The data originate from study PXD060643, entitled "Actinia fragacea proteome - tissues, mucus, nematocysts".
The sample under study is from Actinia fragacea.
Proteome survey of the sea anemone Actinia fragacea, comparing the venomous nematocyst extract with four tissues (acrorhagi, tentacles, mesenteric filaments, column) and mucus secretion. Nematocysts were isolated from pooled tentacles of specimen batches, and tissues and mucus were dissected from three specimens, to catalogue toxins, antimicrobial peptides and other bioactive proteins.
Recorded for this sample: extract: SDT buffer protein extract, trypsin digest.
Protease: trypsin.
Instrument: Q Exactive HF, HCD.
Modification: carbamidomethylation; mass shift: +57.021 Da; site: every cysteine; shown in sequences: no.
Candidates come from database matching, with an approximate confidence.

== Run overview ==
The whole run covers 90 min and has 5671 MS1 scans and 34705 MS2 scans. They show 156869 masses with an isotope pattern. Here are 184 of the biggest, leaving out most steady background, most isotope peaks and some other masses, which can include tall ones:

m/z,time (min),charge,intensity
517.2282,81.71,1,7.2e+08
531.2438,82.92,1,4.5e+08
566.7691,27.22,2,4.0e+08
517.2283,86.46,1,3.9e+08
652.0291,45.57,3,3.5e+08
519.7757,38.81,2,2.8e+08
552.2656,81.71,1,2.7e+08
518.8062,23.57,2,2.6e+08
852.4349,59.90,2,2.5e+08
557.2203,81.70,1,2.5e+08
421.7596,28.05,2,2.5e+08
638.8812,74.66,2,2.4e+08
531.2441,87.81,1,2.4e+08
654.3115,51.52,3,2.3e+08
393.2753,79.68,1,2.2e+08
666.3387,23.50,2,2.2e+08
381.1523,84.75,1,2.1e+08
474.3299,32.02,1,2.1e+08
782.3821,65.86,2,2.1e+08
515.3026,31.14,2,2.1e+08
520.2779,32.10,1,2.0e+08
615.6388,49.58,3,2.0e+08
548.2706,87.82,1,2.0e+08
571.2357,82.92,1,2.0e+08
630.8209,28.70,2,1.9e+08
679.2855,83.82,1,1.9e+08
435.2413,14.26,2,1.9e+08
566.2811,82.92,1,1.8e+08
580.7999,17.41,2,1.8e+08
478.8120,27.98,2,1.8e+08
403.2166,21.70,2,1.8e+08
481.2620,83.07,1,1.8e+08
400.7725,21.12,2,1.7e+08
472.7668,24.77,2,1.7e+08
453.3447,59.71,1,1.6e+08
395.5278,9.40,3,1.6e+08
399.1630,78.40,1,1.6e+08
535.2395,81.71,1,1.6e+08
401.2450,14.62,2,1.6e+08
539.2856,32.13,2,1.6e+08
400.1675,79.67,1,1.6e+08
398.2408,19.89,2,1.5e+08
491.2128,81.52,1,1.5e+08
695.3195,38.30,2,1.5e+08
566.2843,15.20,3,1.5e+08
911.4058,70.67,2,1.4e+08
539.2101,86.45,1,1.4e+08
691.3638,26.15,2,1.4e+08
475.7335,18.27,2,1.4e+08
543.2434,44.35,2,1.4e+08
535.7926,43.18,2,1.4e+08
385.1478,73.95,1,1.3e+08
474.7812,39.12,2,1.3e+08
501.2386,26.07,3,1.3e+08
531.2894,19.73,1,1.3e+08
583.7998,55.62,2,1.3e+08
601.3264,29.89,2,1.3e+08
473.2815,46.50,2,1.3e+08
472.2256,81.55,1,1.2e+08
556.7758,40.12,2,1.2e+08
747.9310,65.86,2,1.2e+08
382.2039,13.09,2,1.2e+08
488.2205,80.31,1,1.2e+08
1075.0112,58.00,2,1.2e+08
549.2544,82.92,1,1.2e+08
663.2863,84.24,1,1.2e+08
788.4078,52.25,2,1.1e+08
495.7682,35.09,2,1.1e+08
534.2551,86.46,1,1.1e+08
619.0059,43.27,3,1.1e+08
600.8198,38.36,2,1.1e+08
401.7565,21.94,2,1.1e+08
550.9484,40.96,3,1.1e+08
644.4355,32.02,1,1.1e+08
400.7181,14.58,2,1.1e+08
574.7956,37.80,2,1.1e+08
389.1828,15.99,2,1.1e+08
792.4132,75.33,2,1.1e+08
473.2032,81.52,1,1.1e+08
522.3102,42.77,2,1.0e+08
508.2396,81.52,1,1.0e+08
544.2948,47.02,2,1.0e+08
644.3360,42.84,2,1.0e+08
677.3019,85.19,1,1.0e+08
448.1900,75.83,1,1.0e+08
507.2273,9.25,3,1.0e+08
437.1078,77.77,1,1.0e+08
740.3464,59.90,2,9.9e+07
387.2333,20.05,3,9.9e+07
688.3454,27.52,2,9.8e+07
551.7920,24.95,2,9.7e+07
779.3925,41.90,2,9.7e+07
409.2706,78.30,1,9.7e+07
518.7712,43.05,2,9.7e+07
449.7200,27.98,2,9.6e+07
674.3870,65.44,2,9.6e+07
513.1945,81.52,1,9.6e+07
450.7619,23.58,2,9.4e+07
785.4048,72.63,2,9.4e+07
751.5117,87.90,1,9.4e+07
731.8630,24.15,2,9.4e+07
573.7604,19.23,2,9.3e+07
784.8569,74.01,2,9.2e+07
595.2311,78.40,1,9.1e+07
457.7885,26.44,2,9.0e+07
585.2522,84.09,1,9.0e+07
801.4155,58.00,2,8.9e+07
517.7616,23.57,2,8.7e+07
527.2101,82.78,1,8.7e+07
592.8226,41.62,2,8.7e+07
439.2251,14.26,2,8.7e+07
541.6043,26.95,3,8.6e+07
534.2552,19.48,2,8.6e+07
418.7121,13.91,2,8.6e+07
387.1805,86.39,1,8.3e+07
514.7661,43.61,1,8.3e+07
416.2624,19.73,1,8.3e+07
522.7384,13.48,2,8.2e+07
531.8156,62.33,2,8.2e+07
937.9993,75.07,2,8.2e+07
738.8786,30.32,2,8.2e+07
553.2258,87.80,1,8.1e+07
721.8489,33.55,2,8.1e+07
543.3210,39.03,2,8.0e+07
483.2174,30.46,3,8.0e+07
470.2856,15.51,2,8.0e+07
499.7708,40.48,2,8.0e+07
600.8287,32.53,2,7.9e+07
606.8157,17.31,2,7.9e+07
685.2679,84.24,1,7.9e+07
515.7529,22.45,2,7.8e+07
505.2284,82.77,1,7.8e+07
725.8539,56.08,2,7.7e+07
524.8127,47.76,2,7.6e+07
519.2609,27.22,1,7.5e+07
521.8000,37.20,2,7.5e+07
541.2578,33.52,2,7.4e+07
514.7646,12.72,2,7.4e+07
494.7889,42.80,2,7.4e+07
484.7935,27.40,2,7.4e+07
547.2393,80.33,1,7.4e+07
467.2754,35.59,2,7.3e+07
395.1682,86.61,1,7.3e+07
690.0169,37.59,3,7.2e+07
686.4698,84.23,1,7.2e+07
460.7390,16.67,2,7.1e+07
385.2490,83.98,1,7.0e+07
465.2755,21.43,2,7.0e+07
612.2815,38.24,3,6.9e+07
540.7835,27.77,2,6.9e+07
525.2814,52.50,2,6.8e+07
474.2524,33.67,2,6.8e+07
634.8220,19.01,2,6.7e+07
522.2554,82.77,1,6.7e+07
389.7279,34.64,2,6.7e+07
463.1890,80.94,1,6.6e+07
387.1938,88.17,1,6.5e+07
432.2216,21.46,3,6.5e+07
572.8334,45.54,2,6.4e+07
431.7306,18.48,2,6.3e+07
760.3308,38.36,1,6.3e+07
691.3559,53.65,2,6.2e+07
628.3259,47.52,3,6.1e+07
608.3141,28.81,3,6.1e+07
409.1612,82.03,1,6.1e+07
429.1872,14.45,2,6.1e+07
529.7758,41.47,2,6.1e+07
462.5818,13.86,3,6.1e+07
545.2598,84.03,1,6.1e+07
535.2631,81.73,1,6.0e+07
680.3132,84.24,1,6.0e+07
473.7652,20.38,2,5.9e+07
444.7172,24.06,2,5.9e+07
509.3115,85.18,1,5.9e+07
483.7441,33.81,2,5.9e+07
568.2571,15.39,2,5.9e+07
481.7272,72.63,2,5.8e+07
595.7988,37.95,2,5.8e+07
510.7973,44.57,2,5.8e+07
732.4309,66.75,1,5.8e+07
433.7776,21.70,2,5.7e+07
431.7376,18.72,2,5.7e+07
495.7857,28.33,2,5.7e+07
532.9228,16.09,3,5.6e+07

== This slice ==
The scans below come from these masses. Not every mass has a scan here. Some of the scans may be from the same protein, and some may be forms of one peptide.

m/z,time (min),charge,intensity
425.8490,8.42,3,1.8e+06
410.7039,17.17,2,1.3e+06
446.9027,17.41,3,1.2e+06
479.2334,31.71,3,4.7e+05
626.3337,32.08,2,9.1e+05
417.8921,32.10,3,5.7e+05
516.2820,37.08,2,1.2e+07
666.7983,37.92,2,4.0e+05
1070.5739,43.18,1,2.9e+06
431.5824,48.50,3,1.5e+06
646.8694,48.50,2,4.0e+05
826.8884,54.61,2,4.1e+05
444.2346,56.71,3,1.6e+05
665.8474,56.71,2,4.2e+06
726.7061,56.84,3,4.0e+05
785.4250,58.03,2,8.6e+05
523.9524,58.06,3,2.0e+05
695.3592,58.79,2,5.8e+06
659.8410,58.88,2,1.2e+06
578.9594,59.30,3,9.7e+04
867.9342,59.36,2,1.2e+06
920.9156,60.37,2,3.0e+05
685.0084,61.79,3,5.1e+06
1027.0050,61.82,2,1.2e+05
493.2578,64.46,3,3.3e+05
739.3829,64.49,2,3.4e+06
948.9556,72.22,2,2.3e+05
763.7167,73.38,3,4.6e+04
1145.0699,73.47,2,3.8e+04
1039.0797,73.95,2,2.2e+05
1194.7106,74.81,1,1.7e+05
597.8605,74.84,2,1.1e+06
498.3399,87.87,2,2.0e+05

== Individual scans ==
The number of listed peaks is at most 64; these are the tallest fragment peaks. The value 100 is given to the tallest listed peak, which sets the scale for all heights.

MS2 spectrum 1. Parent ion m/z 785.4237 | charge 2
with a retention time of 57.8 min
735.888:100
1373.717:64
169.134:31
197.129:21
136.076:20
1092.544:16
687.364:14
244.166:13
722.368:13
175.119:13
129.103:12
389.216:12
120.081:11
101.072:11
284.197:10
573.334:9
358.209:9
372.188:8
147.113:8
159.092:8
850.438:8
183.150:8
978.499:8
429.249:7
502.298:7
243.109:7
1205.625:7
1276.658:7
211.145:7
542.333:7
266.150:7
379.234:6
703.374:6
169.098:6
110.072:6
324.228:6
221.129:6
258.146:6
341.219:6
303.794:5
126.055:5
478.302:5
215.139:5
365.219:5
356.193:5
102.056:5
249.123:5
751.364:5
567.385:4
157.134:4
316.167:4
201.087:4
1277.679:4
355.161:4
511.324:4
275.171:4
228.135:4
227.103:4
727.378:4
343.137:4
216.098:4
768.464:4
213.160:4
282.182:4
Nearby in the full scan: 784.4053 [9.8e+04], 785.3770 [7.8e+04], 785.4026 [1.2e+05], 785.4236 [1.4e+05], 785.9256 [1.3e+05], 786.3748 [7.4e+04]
Candidates, best first:
* VPPAINQFAQTLDR	0.99
From: 60S ribosomal protein L7a (LOC116298215, A0A6P8I3M9, Actinia tenebrosa)
Fragment ions: 175.12 [y1 +R], 703.37 [y6], 850.44 [y7 +F], 978.50 [y8 +Q], 1092.54 [y9 +N], 1205.63 [y10 +I], 1276.66 [y11 +A], 1373.72 [y12 +P], 687.36 [y12(2+)], 735.89 [y13(2+) +P], 197.13 [b2 +VP], 365.22 [b4 +PA], 478.30 [b5 +I], 727.38 [y13-17(2+)], 169.13 [a2], 169.10 [int(PA)], 215.14 [int(TL)], 228.14 [int(IN)], 243.11 [int(NQ)], 266.15 [int(PPA)], 282.18 [int(PAI)], 356.19 [int(INQ)], 379.23 [int(PPAI)], 101.07 [imm Q], 120.08 [imm F]

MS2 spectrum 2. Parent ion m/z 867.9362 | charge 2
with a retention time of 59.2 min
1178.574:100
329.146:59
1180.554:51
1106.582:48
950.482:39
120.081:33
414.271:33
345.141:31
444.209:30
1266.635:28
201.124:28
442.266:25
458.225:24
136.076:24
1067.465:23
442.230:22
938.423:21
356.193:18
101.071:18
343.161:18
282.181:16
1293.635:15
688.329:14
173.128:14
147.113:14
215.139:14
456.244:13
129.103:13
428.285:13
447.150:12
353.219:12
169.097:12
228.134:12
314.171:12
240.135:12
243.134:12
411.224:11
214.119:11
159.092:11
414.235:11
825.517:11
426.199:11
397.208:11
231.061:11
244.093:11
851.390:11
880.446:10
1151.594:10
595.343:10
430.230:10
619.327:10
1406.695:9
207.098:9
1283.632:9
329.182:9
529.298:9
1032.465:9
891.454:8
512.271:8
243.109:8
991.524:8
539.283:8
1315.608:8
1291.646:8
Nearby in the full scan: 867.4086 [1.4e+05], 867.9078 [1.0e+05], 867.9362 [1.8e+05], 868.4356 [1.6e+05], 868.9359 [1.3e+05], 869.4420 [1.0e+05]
Candidates, best first:
* VNDLILESYGGYTYK	0.99
From: Amine oxidase (LOC116308551, A0A6P8J5B0, Actinia tenebrosa)
Fragment ions: 147.11 [y1 +K], 411.22 [y3 +TY], 688.33 [y6 +GGY], 851.39 [y7 +Y], 426.20 [y7(2+)], 938.42 [y8 +S], 1067.47 [y9 +E], 1180.55 [y10 +L], 1293.64 [y11 +I], 214.12 [b2 +VN], 329.15 [b3 +D], 442.23 [b4 +L], 129.10 [y1-18], 414.24 [a4], 343.16 [int(NDL)], 456.24 [int(NDLI)], 136.08 [imm Y]

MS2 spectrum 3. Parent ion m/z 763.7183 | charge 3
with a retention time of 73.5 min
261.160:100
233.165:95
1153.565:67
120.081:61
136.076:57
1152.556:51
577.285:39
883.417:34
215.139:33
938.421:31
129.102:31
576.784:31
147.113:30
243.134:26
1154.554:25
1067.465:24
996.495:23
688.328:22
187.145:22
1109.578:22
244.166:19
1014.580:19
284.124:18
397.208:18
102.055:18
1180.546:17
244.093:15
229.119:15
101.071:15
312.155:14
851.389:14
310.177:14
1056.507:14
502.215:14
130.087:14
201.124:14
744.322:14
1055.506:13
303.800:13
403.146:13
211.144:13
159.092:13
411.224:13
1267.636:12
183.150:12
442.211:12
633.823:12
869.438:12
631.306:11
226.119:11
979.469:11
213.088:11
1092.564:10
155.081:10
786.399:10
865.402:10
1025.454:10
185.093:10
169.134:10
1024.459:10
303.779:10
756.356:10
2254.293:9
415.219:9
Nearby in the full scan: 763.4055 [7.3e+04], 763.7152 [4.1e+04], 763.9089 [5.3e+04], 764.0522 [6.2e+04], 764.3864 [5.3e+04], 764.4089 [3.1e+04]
Relative to scan 2, the neutral mass is about 554.28 Da heavier. Recurring here: scan 2's y1, y3, y6, y7, y8, y9 and y10. Shifted by that mass: scan 2's b3 to 883.42 (b8 here), b4 to 996.50 (b9 here).
Candidates, best first:
* [-17.0265]-QVTDKVNDLILESYGGYTYK	0.99
From: Amine oxidase (LOC116308551, A0A6P8J5B0, Actinia tenebrosa)
Fragment ions: 147.11 [y1 +K], 310.18 [y2 +Y], 411.22 [y3 +T], 631.31 [y5 +GY], 688.33 [y6 +G], 851.39 [y7 +Y], 938.42 [y8 +S], 1067.47 [y9 +E], 1180.55 [y10 +L], 312.16 [b3 +[-17.0265]-QVT], 883.42 [b8], 442.21 [b8(2+)], 996.50 [b9 +L], 1109.58 [b10 +I], 129.10 [y1-18], 130.09 [y1-17], 865.40 [b8-18], 979.47 [b9-17], 1092.56 [b10-17], 101.07 [imm Q], 102.06 [imm E], 136.08 [imm Y]
Probable co-eluting peptide: FIIPGEITMDYVK, 2+, precursor 763.41. Ions: 261.16 [b2], 756.36 [y6], 869.44 [y7], 1055.51 [y9], 1152.56 [y10]

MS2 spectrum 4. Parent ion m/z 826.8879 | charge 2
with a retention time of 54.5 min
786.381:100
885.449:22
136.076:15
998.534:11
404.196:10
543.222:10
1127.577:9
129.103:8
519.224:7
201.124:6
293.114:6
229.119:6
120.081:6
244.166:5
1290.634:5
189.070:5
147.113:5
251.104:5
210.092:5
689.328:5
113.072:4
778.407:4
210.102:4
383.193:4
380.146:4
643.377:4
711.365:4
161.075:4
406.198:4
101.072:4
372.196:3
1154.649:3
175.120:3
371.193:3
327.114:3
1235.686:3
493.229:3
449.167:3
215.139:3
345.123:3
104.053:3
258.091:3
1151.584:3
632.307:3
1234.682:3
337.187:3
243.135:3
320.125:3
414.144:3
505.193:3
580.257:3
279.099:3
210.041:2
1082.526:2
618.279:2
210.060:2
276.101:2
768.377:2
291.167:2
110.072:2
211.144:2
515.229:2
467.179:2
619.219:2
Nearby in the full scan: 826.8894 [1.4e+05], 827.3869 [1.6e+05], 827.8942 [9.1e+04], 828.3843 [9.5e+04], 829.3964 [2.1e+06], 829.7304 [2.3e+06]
Candidates, best first:
* GM[+15.9949]SSFELVPGIDCPK	0.99
From: Amine oxidase (LOC116308551, A0A6P8J5B0, Actinia tenebrosa)
Fragment ions: 147.11 [y1 +K], 244.17 [y2 +P], 404.20 [y3 +C], 519.22 [y4 +D], 632.31 [y5 +I], 689.33 [y6 +G], 786.38 [y7 +P], 885.45 [y8 +V], 998.53 [y9 +L], 1127.58 [y10 +E], 129.10 [y1-18], 768.38 [y7-18], 201.12 [int(ID-28)], 215.14 [int(EL-28)], 229.12 [int(ID)], 243.14 [int(EL)], 258.09 [int(CP)], 383.19 [int(PGID)], 543.22 [int(PGIDC)], 104.05 [imm M], 120.08 [imm F]

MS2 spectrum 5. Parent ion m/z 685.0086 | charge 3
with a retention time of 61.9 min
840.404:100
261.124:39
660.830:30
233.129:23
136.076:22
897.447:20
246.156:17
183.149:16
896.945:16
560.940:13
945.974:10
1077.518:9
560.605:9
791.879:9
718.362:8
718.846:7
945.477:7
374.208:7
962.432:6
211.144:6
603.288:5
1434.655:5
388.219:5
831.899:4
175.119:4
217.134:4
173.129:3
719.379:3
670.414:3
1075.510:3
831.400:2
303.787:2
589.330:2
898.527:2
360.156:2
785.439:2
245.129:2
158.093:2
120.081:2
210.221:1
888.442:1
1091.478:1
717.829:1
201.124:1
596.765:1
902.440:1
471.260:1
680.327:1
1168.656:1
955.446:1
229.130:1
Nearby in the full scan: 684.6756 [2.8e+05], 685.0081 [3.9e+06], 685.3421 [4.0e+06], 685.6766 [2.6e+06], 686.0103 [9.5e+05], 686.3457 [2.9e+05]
Candidates, best first:
* YPIPFDSRPFDETIEAR	0.99
From: Amine oxidase (LOC116308551, A0A6P8J5B0, Actinia tenebrosa)
Fragment ions: 175.12 [y1 +R], 246.16 [y2 +A], 589.33 [y5 +TIE], 1077.52 [y9], 660.83 [y11(2+) +SR], 791.88 [y13(2+) +FD], 840.40 [y14(2+) +P], 560.61 [y14(3+)], 896.95 [y15(2+) +I], 945.48 [y16(2+) +P], 261.12 [b2 +YP], 374.21 [b3 +I], 471.26 [b4 +P], 158.09 [y1-17], 229.13 [y2-17], 831.90 [y14-17(2+)], 888.44 [y15-17(2+)], 831.40 [b14-17(2+)], 233.13 [a2], 183.15 [int(PI-28)], 211.14 [int(PI)], 217.13 [int(PF-28)], 245.13 [int(PF)], 360.16 [int(PFD)], 603.29 [int(PFDSR)], 120.08 [imm F], 136.08 [imm Y], 560.94 [y14(3+) 13C], 897.45 [y15(2+) 13C], 945.97 [y16(2+) 13C]

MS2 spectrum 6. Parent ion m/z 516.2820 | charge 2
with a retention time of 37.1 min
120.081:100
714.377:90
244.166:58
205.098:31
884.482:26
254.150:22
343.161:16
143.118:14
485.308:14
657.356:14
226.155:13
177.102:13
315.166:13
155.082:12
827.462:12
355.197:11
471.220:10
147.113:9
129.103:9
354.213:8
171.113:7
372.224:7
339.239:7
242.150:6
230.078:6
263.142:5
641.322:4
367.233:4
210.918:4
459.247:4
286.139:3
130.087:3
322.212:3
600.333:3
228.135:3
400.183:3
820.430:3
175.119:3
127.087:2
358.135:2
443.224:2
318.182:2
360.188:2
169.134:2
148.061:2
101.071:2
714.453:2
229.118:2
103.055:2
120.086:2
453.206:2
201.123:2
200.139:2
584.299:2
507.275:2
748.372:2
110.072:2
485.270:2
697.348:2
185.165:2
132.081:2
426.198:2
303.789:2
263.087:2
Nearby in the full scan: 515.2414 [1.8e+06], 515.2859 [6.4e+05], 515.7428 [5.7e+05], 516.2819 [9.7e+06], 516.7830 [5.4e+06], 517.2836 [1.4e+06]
Candidates, best first:
* FGIGGDIQPK	0.99
From: 60S ribosomal protein L7a (LOC116298215, A0A6P8I3M9, Actinia tenebrosa)
Fragment ions: 147.11 [y1 +K], 244.17 [y2 +P], 372.22 [y3 +Q], 485.31 [y4 +I], 600.33 [y5 +D], 657.36 [y6 +G], 714.38 [y7 +G], 827.46 [y8 +I], 884.48 [y9 +G], 205.10 [b2 +FG], 318.18 [b3 +I], 129.10 [y1-18], 130.09 [y1-17], 226.16 [y2-18], 354.21 [y3-18], 355.20 [y3-17], 697.35 [y7-17], 177.10 [a2], 507.28 [precursor-18(2+)], 143.12 [int(GI-28)], 171.11 [int(GI)], 201.12 [int(DI-28)], 228.14 [int(GIG)], 229.12 [int(DI)], 230.08 [int(GGD)], 242.15 [int(IQ)], 286.14 [int(GDI)], 343.16 [int(IGGD)], 101.07 [imm Q], 120.08 [imm F]

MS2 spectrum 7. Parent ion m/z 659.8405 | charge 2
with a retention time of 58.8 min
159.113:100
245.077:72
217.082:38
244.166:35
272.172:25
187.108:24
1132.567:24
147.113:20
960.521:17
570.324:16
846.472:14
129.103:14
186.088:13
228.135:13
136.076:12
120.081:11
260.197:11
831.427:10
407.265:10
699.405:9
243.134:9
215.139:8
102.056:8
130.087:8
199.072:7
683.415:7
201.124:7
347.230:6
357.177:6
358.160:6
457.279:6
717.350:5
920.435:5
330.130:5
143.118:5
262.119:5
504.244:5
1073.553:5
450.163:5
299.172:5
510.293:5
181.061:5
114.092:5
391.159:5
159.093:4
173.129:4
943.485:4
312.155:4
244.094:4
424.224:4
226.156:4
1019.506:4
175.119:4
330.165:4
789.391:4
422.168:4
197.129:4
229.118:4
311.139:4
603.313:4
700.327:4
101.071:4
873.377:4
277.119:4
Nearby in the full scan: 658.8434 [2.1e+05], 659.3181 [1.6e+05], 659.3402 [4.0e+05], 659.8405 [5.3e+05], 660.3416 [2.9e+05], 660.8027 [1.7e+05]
Candidates, best first:
* SVGDNYIYFIK	0.99
From: Amine oxidase (LOC116308551, A0A6P8J5B0, Actinia tenebrosa)
Fragment ions: 147.11 [y1 +K], 260.20 [y2 +I], 407.27 [y3 +F], 570.32 [y4 +Y], 683.42 [y5 +I], 846.47 [y6 +Y], 960.52 [y7 +N], 1132.57 [y9 +GD], 187.11 [b2 +SV], 129.10 [y1-18], 130.09 [y1-17], 943.49 [y7-17], 159.11 [a2], 424.22 [int(IYF)], 450.16 [int(GDNY)], 120.08 [imm F], 136.08 [imm Y]

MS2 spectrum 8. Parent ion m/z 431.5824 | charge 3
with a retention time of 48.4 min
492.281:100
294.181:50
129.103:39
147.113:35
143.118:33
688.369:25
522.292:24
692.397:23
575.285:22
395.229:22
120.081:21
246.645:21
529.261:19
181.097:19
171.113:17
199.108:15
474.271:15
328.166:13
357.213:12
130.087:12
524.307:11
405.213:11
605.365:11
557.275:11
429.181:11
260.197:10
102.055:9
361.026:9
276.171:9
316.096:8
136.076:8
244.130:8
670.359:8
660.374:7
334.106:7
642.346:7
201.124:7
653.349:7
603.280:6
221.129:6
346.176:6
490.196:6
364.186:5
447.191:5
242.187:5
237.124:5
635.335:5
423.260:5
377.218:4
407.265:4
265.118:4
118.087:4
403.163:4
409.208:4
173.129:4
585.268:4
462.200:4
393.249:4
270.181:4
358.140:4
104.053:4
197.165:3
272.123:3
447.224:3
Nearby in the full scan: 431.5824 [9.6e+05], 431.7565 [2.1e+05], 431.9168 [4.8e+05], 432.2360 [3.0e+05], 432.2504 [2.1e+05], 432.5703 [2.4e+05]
Candidates, best first:
* IKDMSIIPTFK	0.99
From: D-amino-acid oxidase-like (LOC116308633, A0A6P8JBA3, Actinia tenebrosa)
Fragment ions: 147.11 [y1 +K], 294.18 [y2 +F], 395.23 [y3 +T], 492.28 [y4 +P], 246.65 [y4(2+)], 605.37 [y5 +I], 242.19 [b2 +IK], 357.21 [b3 +D], 575.29 [b5 +MS], 688.37 [b6 +I], 129.10 [y1-18], 130.09 [y1-17], 276.17 [y2-18], 377.22 [y3-18], 474.27 [y4-18], 557.28 [b5-18], 670.36 [b6-18], 660.37 [a6], 171.11 [int(PT-28)], 173.13 [int(SI-28)], 181.10 [int(PT-18)], 199.11 [int(PT)], 201.12 [int(SI)], 244.13 [int(KD)], 316.10 [int(DMS-18)], 328.17 [int(PTF-18)], 334.11 [int(DMS)], 346.18 [int(PTF)], 447.19 [int(DMSI)], 462.20 [int(KDMS)], 104.05 [imm M], 120.08 [imm F]

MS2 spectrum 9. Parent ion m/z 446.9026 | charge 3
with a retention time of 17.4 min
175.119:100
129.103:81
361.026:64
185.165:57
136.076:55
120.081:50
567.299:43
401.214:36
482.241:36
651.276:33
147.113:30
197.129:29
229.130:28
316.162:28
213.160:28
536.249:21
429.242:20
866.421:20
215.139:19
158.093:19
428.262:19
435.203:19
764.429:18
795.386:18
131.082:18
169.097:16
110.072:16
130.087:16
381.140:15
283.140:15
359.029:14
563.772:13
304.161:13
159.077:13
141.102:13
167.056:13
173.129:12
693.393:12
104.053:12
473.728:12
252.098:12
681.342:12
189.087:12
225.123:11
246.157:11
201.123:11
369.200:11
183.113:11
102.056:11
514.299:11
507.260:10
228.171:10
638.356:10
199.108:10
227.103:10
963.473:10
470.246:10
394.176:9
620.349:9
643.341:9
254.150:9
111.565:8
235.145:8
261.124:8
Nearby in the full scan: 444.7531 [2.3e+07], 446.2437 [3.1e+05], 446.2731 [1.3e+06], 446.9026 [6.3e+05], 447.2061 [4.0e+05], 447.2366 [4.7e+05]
Candidates, best first:
* IVYPANNPTGHR	0.99
From: Amine oxidase (LOC116308551, A0A6P8J5B0, Actinia tenebrosa)
Fragment ions: 175.12 [y1 +R], 369.20 [y3 +GH], 470.25 [y4 +T], 567.30 [y5 +P], 681.34 [y6 +N], 795.39 [y7 +N], 866.42 [y8 +A], 963.47 [y9 +P], 482.24 [y9(2+)], 563.77 [y10(2+) +Y], 213.16 [b2 +IV], 158.09 [y1-17], 473.73 [y9-17(2+)], 185.17 [a2], 283.14 [int(PAN)], 110.07 [imm H], 136.08 [imm Y]

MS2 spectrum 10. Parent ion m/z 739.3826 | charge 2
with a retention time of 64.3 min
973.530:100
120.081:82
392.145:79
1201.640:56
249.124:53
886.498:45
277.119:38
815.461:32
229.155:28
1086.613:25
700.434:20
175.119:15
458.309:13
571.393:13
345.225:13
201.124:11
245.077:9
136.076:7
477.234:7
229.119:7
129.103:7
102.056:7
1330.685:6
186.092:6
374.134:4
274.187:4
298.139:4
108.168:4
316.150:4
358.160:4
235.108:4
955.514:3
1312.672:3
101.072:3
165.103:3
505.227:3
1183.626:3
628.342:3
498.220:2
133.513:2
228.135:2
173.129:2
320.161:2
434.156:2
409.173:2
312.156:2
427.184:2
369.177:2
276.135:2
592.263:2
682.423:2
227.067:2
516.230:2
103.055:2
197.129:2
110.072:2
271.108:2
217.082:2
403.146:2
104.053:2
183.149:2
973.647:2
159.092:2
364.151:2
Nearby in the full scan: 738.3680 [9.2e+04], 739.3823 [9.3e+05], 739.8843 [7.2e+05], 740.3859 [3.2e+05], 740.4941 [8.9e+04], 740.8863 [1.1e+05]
Candidates, best first:
* FEDLSADEILAVR	0.99
From: Amine oxidase (LOC116308551, A0A6P8J5B0, Actinia tenebrosa)
Fragment ions: 175.12 [y1 +R], 274.19 [y2 +V], 345.23 [y3 +A], 458.31 [y4 +L], 571.39 [y5 +I], 700.43 [y6 +E], 815.46 [y7 +D], 886.50 [y8 +A], 973.53 [y9 +S], 1086.61 [y10 +L], 1201.64 [y11 +D], 1330.69 [y12 +E], 277.12 [b2 +FE], 392.15 [b3 +D], 505.23 [b4 +L], 592.26 [b5 +S], 682.42 [y6-18], 955.51 [y9-18], 1183.63 [y11-18], 1312.67 [y12-18], 374.13 [b3-18], 249.12 [a2], 364.15 [a3], 477.23 [a4], 173.13 [int(LS-28)], 201.12 [int(LS)], 217.08 [int(ED-28)], 227.07 [int(ED-18)], 229.12 [int(DL)], 245.08 [int(ED)], 298.14 [int(DLS-18)], 316.15 [int(DLS)], 358.16 [int(EDL)], 403.15 [int(SADE)], 102.06 [imm E], 120.08 [imm F]

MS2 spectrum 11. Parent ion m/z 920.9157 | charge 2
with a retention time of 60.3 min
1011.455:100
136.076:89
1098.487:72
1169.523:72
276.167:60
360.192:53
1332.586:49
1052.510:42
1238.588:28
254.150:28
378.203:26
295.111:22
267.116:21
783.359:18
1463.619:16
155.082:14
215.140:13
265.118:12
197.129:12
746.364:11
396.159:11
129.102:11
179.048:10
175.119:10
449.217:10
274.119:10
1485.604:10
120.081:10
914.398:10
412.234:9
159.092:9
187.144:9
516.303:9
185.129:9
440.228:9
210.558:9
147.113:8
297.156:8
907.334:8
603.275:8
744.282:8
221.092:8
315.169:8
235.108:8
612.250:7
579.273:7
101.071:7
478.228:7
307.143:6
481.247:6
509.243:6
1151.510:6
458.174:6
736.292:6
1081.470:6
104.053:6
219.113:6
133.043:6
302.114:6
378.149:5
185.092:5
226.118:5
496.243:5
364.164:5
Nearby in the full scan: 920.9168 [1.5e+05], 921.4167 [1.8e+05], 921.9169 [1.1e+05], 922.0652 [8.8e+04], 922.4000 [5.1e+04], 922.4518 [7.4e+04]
Candidates, best first:
* LTYMYASPMGFTSDTR	0.99
From: Amine oxidase (LOC116308551, A0A6P8J5B0, Actinia tenebrosa)
Fragment ions: 175.12 [y1 +R], 276.17 [y2 +T], 478.23 [y4 +SD], 579.27 [y5 +T], 783.36 [y7 +GF], 914.40 [y8 +M], 1011.46 [y9 +P], 1098.49 [y10 +S], 1169.52 [y11 +A], 1332.59 [y12 +Y], 1463.62 [y13 +M], 215.14 [b2 +LT], 378.20 [b3 +Y], 509.24 [b4 +M], 1081.47 [y10-17], 1151.51 [y11-18], 197.13 [b2-18], 360.19 [b3-18], 187.14 [a2], 481.25 [a4], 185.09 [int(SP)], 235.11 [int(YA)], 265.12 [int(TY)], 267.12 [int(YM-28)], 295.11 [int(YM)], 378.15 [int(TYM-18)], 396.16 [int(TYM)], 458.17 [int(YMY)], 104.05 [imm M], 120.08 [imm F], 136.08 [imm Y]

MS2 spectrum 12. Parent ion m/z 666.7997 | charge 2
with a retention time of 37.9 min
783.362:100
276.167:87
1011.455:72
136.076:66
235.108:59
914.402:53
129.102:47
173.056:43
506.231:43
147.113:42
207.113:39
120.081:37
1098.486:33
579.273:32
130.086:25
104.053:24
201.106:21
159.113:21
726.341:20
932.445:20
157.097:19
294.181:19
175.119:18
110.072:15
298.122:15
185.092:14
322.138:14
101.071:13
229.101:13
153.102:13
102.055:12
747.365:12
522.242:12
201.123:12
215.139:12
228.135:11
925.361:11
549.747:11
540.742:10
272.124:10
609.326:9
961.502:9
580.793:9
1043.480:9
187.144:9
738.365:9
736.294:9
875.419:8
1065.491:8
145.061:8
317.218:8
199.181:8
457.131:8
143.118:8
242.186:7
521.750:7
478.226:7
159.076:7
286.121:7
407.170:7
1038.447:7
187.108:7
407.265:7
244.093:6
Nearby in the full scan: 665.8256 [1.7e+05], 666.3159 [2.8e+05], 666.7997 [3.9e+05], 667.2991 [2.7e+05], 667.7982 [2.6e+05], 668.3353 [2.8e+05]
Compared with scan 11, the neutral mass is about 508.23 Da lighter. Recurring here: scan 11's y1, y2, y4, y5, y7, y8, y9 and y10.
Candidates, best first:
* YASPMGFTSDTR	0.99
From: Amine oxidase (LOC116308551, A0A6P8J5B0, Actinia tenebrosa)
Fragment ions: 175.12 [y1 +R], 276.17 [y2 +T], 478.23 [y4 +SD], 579.27 [y5 +T], 726.34 [y6 +F], 783.36 [y7 +G], 914.40 [y8 +M], 1011.46 [y9 +P], 506.23 [y9(2+)], 1098.49 [y10 +S], 549.75 [y10(2+)], 235.11 [b2 +YA], 322.14 [b3 +S], 540.74 [y10-18(2+)], 207.11 [a2], 157.10 [int(SP-28)], 159.08 [int(AS)], 185.09 [int(SP)], 201.11 [int(PM-28)], 229.10 [int(PM)], 286.12 [int(PMG)], 104.05 [imm M], 120.08 [imm F], 136.08 [imm Y]

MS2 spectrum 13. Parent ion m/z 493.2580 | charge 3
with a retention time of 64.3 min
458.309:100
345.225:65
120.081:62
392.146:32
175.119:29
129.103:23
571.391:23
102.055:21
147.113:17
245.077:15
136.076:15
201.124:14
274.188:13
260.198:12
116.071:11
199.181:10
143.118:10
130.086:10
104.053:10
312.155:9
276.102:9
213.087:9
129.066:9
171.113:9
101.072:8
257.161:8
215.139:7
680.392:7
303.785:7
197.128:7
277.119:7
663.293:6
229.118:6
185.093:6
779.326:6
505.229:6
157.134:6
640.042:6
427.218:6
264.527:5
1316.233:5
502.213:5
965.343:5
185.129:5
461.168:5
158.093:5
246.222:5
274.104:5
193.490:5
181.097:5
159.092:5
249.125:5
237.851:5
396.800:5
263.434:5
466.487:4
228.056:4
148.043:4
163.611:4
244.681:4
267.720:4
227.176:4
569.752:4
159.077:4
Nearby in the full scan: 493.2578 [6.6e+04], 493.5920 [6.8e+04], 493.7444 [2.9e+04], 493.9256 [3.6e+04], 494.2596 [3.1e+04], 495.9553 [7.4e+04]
The same neutral mass as scan 10, at another charge and at about the same time. The peaks in common include scan 10's b2, b3, b4, y1, y2, y3, y4 and y5.
Candidates, best first:
* FEDLSADEILAVR	0.99
From: Amine oxidase (LOC116308551, A0A6P8J5B0, Actinia tenebrosa)
Fragment ions: 175.12 [y1 +R], 274.19 [y2 +V], 345.23 [y3 +A], 458.31 [y4 +L], 571.39 [y5 +I], 277.12 [b2 +FE], 392.15 [b3 +D], 505.23 [b4 +L], 663.29 [b6 +SA], 158.09 [y1-17], 257.16 [y2-17], 249.13 [a2], 143.12 [int(AV-28)], 157.13 [int(LA-28)], 159.08 [int(SA)], 171.11 [int(AV)], 185.13 [int(LA)], 199.18 [int(IL-28)], 201.12 [int(LS)], 227.18 [int(IL)], 229.12 [int(DL)], 245.08 [int(ED)], 274.10 [int(SAD)], 102.06 [imm E], 120.08 [imm F]

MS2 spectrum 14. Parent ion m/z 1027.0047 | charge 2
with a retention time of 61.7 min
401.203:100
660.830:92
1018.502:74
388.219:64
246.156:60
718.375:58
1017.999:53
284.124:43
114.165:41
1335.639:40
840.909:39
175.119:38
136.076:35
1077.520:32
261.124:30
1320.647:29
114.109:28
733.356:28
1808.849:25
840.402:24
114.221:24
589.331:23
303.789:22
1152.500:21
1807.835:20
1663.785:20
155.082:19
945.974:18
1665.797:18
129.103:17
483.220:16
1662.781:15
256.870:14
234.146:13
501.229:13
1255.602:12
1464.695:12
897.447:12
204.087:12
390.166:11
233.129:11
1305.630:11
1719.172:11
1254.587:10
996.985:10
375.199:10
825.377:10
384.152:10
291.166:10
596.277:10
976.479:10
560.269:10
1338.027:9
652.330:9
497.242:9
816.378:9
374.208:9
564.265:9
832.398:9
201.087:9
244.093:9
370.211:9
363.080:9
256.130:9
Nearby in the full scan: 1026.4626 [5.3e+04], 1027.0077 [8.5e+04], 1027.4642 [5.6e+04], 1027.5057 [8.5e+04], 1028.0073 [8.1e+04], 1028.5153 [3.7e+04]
Same neutral mass as scan 5, at another charge and at about the same time. Recurring here: that scan's b2, b3, y1, y2, y5, y9, y11(2+) and y14(2+).
Candidates, best first:
* YPIPFDSRPFDETIEAR	0.99
From: Amine oxidase (LOC116308551, A0A6P8J5B0, Actinia tenebrosa)
Fragment ions: 175.12 [y1 +R], 246.16 [y2 +A], 375.20 [y3 +E], 589.33 [y5 +TI], 718.38 [y6 +E], 1077.52 [y9 +PFD], 1320.65 [y11 +SR], 660.83 [y11(2+)], 840.40 [y14(2+) +PFD], 261.12 [b2 +YP], 374.21 [b3 +I], 733.36 [b6 +PFD], 1335.64 [b11], 816.38 [y7-17], 1662.78 [y14-17], 233.13 [a2], 1018.00 [precursor-18(2+)], 1018.50 [precursor-17(2+)], 201.09 [int(EA)], 136.08 [imm Y], 840.91 [y14(2+) 13C], 1663.79 [y14-17 13C]

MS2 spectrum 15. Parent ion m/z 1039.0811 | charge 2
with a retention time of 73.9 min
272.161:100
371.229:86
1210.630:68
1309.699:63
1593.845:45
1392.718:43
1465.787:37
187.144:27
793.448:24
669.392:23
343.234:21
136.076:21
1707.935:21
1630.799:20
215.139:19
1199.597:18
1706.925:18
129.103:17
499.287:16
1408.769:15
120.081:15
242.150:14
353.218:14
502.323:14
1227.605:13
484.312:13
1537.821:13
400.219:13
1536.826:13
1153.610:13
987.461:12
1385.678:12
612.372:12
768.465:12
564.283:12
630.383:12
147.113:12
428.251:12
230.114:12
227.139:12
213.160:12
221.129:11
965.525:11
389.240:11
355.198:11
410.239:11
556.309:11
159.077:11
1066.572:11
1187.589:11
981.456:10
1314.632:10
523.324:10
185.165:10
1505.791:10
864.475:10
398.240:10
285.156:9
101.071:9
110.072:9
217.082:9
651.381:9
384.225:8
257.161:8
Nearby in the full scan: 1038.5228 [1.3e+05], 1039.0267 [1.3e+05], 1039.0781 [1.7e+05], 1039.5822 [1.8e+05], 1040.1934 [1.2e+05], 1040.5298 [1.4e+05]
Candidates, best first:
* SALVIGAGVIGATTAYELLEK via the M+1 peak	0.99
From: D-amino-acid oxidase-like (LOC116308633, A0A6P8JBA3, Actinia tenebrosa)
Fragment ions: 147.11 [y1 +K], 389.24 [y3 +LE], 502.32 [y4 +L], 159.08 [b2 +SA], 272.16 [b3 +L], 371.23 [b4 +V], 484.31 [b5 +I], 612.37 [b7 +GA], 669.39 [b8 +G], 768.47 [b9 +V], 129.10 [y1-18], 353.22 [b4-18], 523.32 [b6-18], 651.38 [b8-18], 343.23 [a4], 230.11 [int(GAT)], 242.15 [int(IGA)], 285.16 [int(GAGV)], 136.08 [imm Y]

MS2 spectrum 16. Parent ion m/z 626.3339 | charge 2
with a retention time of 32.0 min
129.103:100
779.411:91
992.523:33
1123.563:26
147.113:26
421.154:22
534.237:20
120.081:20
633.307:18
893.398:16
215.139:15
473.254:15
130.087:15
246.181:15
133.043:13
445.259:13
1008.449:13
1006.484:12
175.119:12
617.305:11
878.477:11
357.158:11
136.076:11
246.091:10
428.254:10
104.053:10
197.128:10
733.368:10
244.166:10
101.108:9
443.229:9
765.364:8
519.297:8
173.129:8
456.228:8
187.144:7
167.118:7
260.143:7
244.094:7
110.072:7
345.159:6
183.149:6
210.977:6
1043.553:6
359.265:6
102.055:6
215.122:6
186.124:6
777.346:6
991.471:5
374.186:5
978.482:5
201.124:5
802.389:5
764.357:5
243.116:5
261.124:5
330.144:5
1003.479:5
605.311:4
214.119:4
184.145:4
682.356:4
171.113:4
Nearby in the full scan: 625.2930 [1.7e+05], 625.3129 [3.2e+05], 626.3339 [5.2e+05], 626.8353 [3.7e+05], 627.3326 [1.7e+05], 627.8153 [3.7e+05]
Candidates, best first:
* KMNVPYCIVK	0.99
From: 60S ribosomal protein L7a (LOC116298215, A0A6P8I3M9, Actinia tenebrosa)
Fragment ions: 147.11 [y1 +K], 246.18 [y2 +V], 359.27 [y3 +I], 519.30 [y4 +C], 682.36 [y5 +Y], 779.41 [y6 +P], 878.48 [y7 +V], 992.52 [y8 +N], 1123.56 [y9 +M], 260.14 [b2 +KM], 374.19 [b3 +N], 473.25 [b4 +V], 733.37 [b6 +PY], 893.40 [b7 +C], 1006.48 [b8 +I], 129.10 [y1-18], 130.09 [y1-17], 243.12 [b2-17], 357.16 [b3-17], 456.23 [b4-17], 101.11 [a1], 445.26 [a4], 186.12 [int(NV-28)], 197.13 [int(VP)], 214.12 [int(NV)], 246.09 [int(MN)], 261.12 [int(PY)], 345.16 [int(MNV)], 421.15 [int(PYC)], 534.24 [int(PYCI)], 633.31 [int(PYCIV)], 104.05 [imm M], 133.04 [imm C(cam)], 136.08 [imm Y]

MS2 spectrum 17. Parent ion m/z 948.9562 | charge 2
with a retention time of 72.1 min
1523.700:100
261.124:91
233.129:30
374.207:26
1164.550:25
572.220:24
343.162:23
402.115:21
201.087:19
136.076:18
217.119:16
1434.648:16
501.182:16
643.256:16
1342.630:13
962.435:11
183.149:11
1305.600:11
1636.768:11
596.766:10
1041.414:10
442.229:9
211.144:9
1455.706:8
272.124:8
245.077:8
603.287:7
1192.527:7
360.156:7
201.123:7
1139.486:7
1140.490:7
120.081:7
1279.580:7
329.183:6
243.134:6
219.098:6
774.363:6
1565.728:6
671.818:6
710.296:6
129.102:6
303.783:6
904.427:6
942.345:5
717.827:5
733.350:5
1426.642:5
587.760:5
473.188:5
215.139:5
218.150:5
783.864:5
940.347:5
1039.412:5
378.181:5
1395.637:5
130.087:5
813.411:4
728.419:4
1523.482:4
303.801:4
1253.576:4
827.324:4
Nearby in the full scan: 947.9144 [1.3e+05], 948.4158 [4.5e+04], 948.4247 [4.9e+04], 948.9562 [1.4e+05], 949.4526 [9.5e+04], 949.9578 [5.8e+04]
Relative to scan 14, this peptide measures about 156.10 Da lighter. Shared peaks include scan 14's b2, b3 and b6. Moved by the same mass: scan 14's y3 to 219.10 (y2 here), y11 to 1164.55 (y10 here).
Candidates, best first:
* YPIPFDSRPFDETIEA	0.99
From: Amine oxidase (LOC116308551, A0A6P8J5B0, Actinia tenebrosa)
Fragment ions: 219.10 [y2 +EA], 1164.55 [y10], 1279.58 [y11 +D], 1426.64 [y12 +F], 1523.70 [y13 +P], 1636.77 [y14 +I], 261.12 [b2 +YP], 374.21 [b3 +I], 733.35 [b6 +PFD], 1565.73 [b13], 904.43 [b15(2+) +IE], 201.09 [y2-18], 774.36 [b13-18(2+)], 233.13 [a2], 183.15 [int(PI-28)], 211.14 [int(PI)], 215.14 [int(TI)], 243.13 [int(IE)], 245.08 [int(DE)], 360.16 [int(PFD)], 603.29 [int(PFDSR)], 120.08 [imm F], 136.08 [imm Y]

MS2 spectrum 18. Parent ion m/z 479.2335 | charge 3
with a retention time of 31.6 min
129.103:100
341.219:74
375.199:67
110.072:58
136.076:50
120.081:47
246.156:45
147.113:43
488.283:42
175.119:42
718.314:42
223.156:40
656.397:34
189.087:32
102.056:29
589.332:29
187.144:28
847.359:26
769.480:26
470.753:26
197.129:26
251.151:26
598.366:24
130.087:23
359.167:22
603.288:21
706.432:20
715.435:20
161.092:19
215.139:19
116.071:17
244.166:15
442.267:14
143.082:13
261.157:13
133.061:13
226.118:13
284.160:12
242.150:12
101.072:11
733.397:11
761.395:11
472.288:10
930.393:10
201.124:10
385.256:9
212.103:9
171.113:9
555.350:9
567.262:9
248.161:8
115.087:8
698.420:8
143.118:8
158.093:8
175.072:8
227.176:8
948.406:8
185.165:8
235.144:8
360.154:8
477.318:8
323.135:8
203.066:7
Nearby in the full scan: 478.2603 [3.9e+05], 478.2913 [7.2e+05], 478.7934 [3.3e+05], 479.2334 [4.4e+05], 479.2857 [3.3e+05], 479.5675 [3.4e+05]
Relative to scan 14, this peptide measures about 617.32 Da lighter. Recurring here: that scan's y1, y2, y3 and y5. Moved by the same mass: scan 14's b11 to 718.31 (b6 here).
Candidates, best first:
* DSRPFDETIEAR	0.99
From: Amine oxidase (LOC116308551, A0A6P8J5B0, Actinia tenebrosa)
Fragment ions: 175.12 [y1 +R], 246.16 [y2 +A], 375.20 [y3 +E], 488.28 [y4 +I], 589.33 [y5 +T], 203.07 [b2 +DS], 359.17 [b3 +R], 603.29 [b5 +PF], 718.31 [b6 +D], 847.36 [b7 +E], 948.41 [b8 +T], 158.09 [y1-17], 930.39 [b8-18], 175.07 [a2], 360.15 [int(PFD)], 102.06 [imm E], 120.08 [imm F]

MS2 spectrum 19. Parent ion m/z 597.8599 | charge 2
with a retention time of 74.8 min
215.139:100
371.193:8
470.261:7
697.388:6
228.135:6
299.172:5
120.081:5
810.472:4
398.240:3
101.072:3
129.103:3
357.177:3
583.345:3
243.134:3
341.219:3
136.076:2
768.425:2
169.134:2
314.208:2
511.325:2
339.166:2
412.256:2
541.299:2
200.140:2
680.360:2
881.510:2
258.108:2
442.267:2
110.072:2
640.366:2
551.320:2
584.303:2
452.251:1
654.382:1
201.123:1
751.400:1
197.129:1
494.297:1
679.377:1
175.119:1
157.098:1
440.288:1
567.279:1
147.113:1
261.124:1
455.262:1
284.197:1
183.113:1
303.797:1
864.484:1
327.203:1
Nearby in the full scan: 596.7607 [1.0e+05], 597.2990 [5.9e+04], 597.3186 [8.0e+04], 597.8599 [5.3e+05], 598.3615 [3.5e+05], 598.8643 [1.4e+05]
Candidates, best first:
* QIGISPTAIVPV	0.99
From: D-amino-acid oxidase-like (LOC116308633, A0A6P8JBA3, Actinia tenebrosa)
Fragment ions: 215.14 [y2 +PV], 314.21 [y3 +V], 299.17 [b3 +QIG], 412.26 [b4 +I], 697.39 [b7 +SPT], 768.43 [b8 +A], 881.51 [b9 +I], 197.13 [y2-18], 679.38 [b7-18], 680.36 [b7-17], 751.40 [b8-17], 864.48 [b9-17], 101.07 [a1], 183.11 [int(IS-18)], 201.12 [int(IS)], 284.20 [int(IGI)], 357.18 [int(SPTA)]

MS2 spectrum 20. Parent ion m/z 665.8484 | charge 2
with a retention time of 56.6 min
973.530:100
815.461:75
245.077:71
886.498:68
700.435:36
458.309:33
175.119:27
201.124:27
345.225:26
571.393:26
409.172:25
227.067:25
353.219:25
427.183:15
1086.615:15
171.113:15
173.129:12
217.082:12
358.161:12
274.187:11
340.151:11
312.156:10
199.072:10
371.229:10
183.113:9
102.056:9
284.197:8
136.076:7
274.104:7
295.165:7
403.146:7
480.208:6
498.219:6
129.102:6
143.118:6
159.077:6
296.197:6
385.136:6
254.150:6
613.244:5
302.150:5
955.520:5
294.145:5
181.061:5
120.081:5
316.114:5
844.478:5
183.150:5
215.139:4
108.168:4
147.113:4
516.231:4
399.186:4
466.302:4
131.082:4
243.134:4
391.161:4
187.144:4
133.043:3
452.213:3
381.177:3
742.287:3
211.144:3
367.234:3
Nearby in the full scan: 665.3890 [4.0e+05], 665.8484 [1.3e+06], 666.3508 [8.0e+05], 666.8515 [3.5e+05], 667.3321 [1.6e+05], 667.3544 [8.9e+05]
Compared with scan 10, the neutral mass is about 147.07 Da lighter. Recurring here: scan 10's y3, y4, y5, y6, y7, y8, y9 and y10. Shifted by that mass: scan 10's b3 to 245.08 (b2 here), b4 to 358.16 (b3 here).
Candidates, best first:
* EDLSADEILAVR	0.99
From: Amine oxidase (LOC116308551, A0A6P8J5B0, Actinia tenebrosa)
Fragment ions: 175.12 [y1 +R], 274.19 [y2 +V], 345.23 [y3 +A], 458.31 [y4 +L], 571.39 [y5 +I], 700.44 [y6 +E], 815.46 [y7 +D], 886.50 [y8 +A], 973.53 [y9 +S], 1086.62 [y10 +L], 245.08 [b2 +ED], 358.16 [b3 +L], 516.23 [b5 +SA], 955.52 [y9-18], 227.07 [b2-18], 340.15 [b3-18], 427.18 [b4-18], 498.22 [b5-18], 613.24 [b6-18], 742.29 [b7-18], 102.06 [a1], 217.08 [a2], 131.08 [int(SA-28)], 143.12 [int(AV-28)], 159.08 [int(SA)], 171.11 [int(AV)], 173.13 [int(LS-28)], 183.11 [int(LS-18)], 201.12 [int(LS)], 215.14 [int(EI-28)], 243.13 [int(EI)], 274.10 [int(SAD)], 284.20 [int(LAV)], 316.11 [int(ADE)], 403.15 [int(SADE)]

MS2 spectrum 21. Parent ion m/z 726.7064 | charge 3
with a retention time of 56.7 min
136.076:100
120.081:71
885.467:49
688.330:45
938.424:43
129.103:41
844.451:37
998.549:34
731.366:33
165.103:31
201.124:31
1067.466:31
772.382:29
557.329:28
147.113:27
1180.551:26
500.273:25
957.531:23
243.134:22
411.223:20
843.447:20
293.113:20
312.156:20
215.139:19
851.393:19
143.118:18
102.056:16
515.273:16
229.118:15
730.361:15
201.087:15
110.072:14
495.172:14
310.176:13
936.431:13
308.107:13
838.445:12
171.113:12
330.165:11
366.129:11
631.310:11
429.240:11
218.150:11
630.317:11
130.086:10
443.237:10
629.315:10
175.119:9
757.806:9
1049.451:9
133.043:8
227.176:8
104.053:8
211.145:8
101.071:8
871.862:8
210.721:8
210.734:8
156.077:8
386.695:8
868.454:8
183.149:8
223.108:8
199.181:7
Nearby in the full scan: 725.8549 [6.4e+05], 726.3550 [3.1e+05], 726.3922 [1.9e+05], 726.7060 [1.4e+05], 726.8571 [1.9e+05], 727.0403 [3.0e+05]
Compared with scan 2, the neutral mass is about 443.24 Da heavier. Recurring here: scan 2's y1, y3, y6, y7, y8, y9 and y10. Moved by the same mass: that scan's b3 to 772.38 (b7 here), b4 to 885.47 (b8 here).
Candidates, best first:
* VTDKVNDLILESYGGYTYK	0.99
From: Amine oxidase (LOC116308551, A0A6P8J5B0, Actinia tenebrosa)
Fragment ions: 147.11 [y1 +K], 310.18 [y2 +Y], 411.22 [y3 +T], 631.31 [y5 +GY], 688.33 [y6 +G], 851.39 [y7 +Y], 938.42 [y8 +S], 1067.47 [y9 +E], 1180.55 [y10 +L], 201.12 [b2 +VT], 772.38 [b7], 386.70 [b7(2+)], 885.47 [b8 +L], 443.24 [b8(2+)], 998.55 [b9 +I], 129.10 [y1-18], 130.09 [y1-17], 1049.45 [y9-18], 199.18 [int(LI-28)], 215.14 [int(LE-28)], 227.18 [int(LI)], 229.12 [int(DL)], 243.13 [int(LE)], 312.16 [int(LES-18)], 330.17 [int(LES)], 102.06 [imm E], 136.08 [imm Y]

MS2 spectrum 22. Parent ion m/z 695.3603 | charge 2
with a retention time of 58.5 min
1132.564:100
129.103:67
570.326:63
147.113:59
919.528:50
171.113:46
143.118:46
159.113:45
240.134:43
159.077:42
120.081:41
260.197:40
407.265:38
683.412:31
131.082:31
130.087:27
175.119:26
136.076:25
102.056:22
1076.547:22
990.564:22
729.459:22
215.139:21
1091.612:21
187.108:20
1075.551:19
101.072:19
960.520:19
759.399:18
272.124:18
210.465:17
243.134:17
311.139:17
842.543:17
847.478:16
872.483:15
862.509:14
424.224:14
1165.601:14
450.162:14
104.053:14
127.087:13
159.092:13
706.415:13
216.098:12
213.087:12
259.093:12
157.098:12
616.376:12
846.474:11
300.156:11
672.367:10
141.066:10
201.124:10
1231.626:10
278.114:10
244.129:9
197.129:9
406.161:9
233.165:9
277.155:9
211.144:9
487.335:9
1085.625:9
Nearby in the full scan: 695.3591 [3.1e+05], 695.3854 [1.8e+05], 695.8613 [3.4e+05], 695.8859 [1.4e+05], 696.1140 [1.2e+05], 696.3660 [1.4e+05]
Relative to scan 7, this peptide measures about 71.04 Da heavier. Shared peaks include that scan's y1, y2, y3, y4, y5, y6, y7 and y9.
Candidates, best first:
* ASVGDNYIYFIK	0.99
From: Amine oxidase (LOC116308551, A0A6P8J5B0, Actinia tenebrosa)
Fragment ions: 147.11 [y1 +K], 260.20 [y2 +I], 407.27 [y3 +F], 570.33 [y4 +Y], 683.41 [y5 +I], 846.47 [y6 +Y], 960.52 [y7 +N], 1075.55 [y8 +D], 1132.56 [y9 +G], 1231.63 [y10 +V], 159.08 [b2 +AS], 129.10 [y1-18], 130.09 [y1-17], 141.07 [b2-18], 240.13 [b3-18], 131.08 [a2], 157.10 [int(VG)], 159.11 [int(SV-28)], 187.11 [int(SV)], 244.13 [int(SVG)], 272.12 [int(VGD)], 277.16 [int(YI)], 278.11 [int(NY)], 311.14 [int(YF)], 424.22 [int(IYF)], 450.16 [int(GDNY)], 120.08 [imm F], 136.08 [imm Y], 1076.55 [y8 13C]

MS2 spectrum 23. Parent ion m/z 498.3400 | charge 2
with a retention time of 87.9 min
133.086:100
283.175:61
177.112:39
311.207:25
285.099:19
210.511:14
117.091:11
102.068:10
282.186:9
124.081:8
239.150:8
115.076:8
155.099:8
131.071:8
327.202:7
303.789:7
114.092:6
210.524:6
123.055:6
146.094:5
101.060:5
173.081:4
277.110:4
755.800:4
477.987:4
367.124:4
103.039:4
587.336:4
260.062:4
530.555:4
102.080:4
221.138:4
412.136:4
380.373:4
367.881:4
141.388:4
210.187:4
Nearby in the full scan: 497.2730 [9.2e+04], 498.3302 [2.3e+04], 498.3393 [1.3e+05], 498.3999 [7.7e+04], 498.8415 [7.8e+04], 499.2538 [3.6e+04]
Candidates, best first: no peptide assigned

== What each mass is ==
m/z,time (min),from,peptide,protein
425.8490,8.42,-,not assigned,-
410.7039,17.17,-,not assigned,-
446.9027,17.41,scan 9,IVYPANNPTGHR,Amine oxidase (A0A6P8J5B0)
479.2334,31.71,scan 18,DSRPFDETIEAR,Amine oxidase (A0A6P8J5B0)
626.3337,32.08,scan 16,KMNVPYCIVK,60S ribosomal protein L7a (A0A6P8I3M9)
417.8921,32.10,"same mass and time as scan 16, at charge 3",KMNVPYCIVK,60S ribosomal protein L7a (A0A6P8I3M9)
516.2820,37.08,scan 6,FGIGGDIQPK,60S ribosomal protein L7a (A0A6P8I3M9)
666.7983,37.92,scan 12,YASPMGFTSDTR,Amine oxidase (A0A6P8J5B0)
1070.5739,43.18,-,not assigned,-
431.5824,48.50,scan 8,IKDMSIIPTFK,D-amino-acid oxidase-like (A0A6P8JBA3)
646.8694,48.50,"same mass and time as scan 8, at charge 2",IKDMSIIPTFK,D-amino-acid oxidase-like (A0A6P8JBA3)
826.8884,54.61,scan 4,GM[+15.9949]SSFELVPGIDCPK,Amine oxidase (A0A6P8J5B0)
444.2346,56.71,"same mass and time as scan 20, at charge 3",EDLSADEILAVR,Amine oxidase (A0A6P8J5B0)
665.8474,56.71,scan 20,EDLSADEILAVR,Amine oxidase (A0A6P8J5B0)
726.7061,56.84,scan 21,VTDKVNDLILESYGGYTYK,Amine oxidase (A0A6P8J5B0)
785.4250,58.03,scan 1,VPPAINQFAQTLDR,60S ribosomal protein L7a (A0A6P8I3M9)
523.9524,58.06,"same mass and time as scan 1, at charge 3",VPPAINQFAQTLDR,60S ribosomal protein L7a (A0A6P8I3M9)
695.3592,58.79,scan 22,ASVGDNYIYFIK,Amine oxidase (A0A6P8J5B0)
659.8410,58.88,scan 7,SVGDNYIYFIK,Amine oxidase (A0A6P8J5B0)
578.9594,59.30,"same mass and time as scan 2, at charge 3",VNDLILESYGGYTYK,Amine oxidase (A0A6P8J5B0)
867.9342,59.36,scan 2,VNDLILESYGGYTYK,Amine oxidase (A0A6P8J5B0)
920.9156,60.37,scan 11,LTYMYASPMGFTSDTR,Amine oxidase (A0A6P8J5B0)
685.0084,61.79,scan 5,YPIPFDSRPFDETIEAR,Amine oxidase (A0A6P8J5B0)
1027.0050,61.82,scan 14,YPIPFDSRPFDETIEAR,Amine oxidase (A0A6P8J5B0)
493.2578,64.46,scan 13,FEDLSADEILAVR,Amine oxidase (A0A6P8J5B0)
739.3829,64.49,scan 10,FEDLSADEILAVR,Amine oxidase (A0A6P8J5B0)
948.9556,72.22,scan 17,YPIPFDSRPFDETIEA,Amine oxidase (A0A6P8J5B0)
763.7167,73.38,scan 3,[-17.0265]-QVTDKVNDLILESYGGYTYK,Amine oxidase (A0A6P8J5B0)
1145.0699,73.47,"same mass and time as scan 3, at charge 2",[-17.0265]-QVTDKVNDLILESYGGYTYK,Amine oxidase (A0A6P8J5B0)
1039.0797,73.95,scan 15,SALVIGAGVIGATTAYELLEK via the M+1 peak,D-amino-acid oxidase-like (A0A6P8JBA3)
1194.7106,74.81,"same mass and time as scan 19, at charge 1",QIGISPTAIVPV,D-amino-acid oxidase-like (A0A6P8JBA3)
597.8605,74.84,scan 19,QIGISPTAIVPV,D-amino-acid oxidase-like (A0A6P8JBA3)
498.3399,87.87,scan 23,not assigned,-

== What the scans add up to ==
- Scans 1, 6 and 16: 3 peptides of 60S ribosomal protein L7a (LOC116298215, A0A6P8I3M9, Actinia tenebrosa). These scans cover residues 39-48, 76-89 and 176-185 of its 263 residues.
- Scans 2, 3, 4, 5, 7, 9, 10, 11, 12, 13, 14, 17, 18, 20, 21 and 22: 14 peptides of Amine oxidase (LOC116308551, A0A6P8J5B0, Actinia tenebrosa). These scans cover residues 86-98, 115-126, 170-181, 190-206, 214-233, 241-256 and 429-443 of its 801 residues.
- Scans 8, 15 and 19: 3 peptides of D-amino-acid oxidase-like (LOC116308633, A0A6P8JBA3, Actinia tenebrosa). These scans cover residues 5-25, 118-128 and 136-147 of its 379 residues.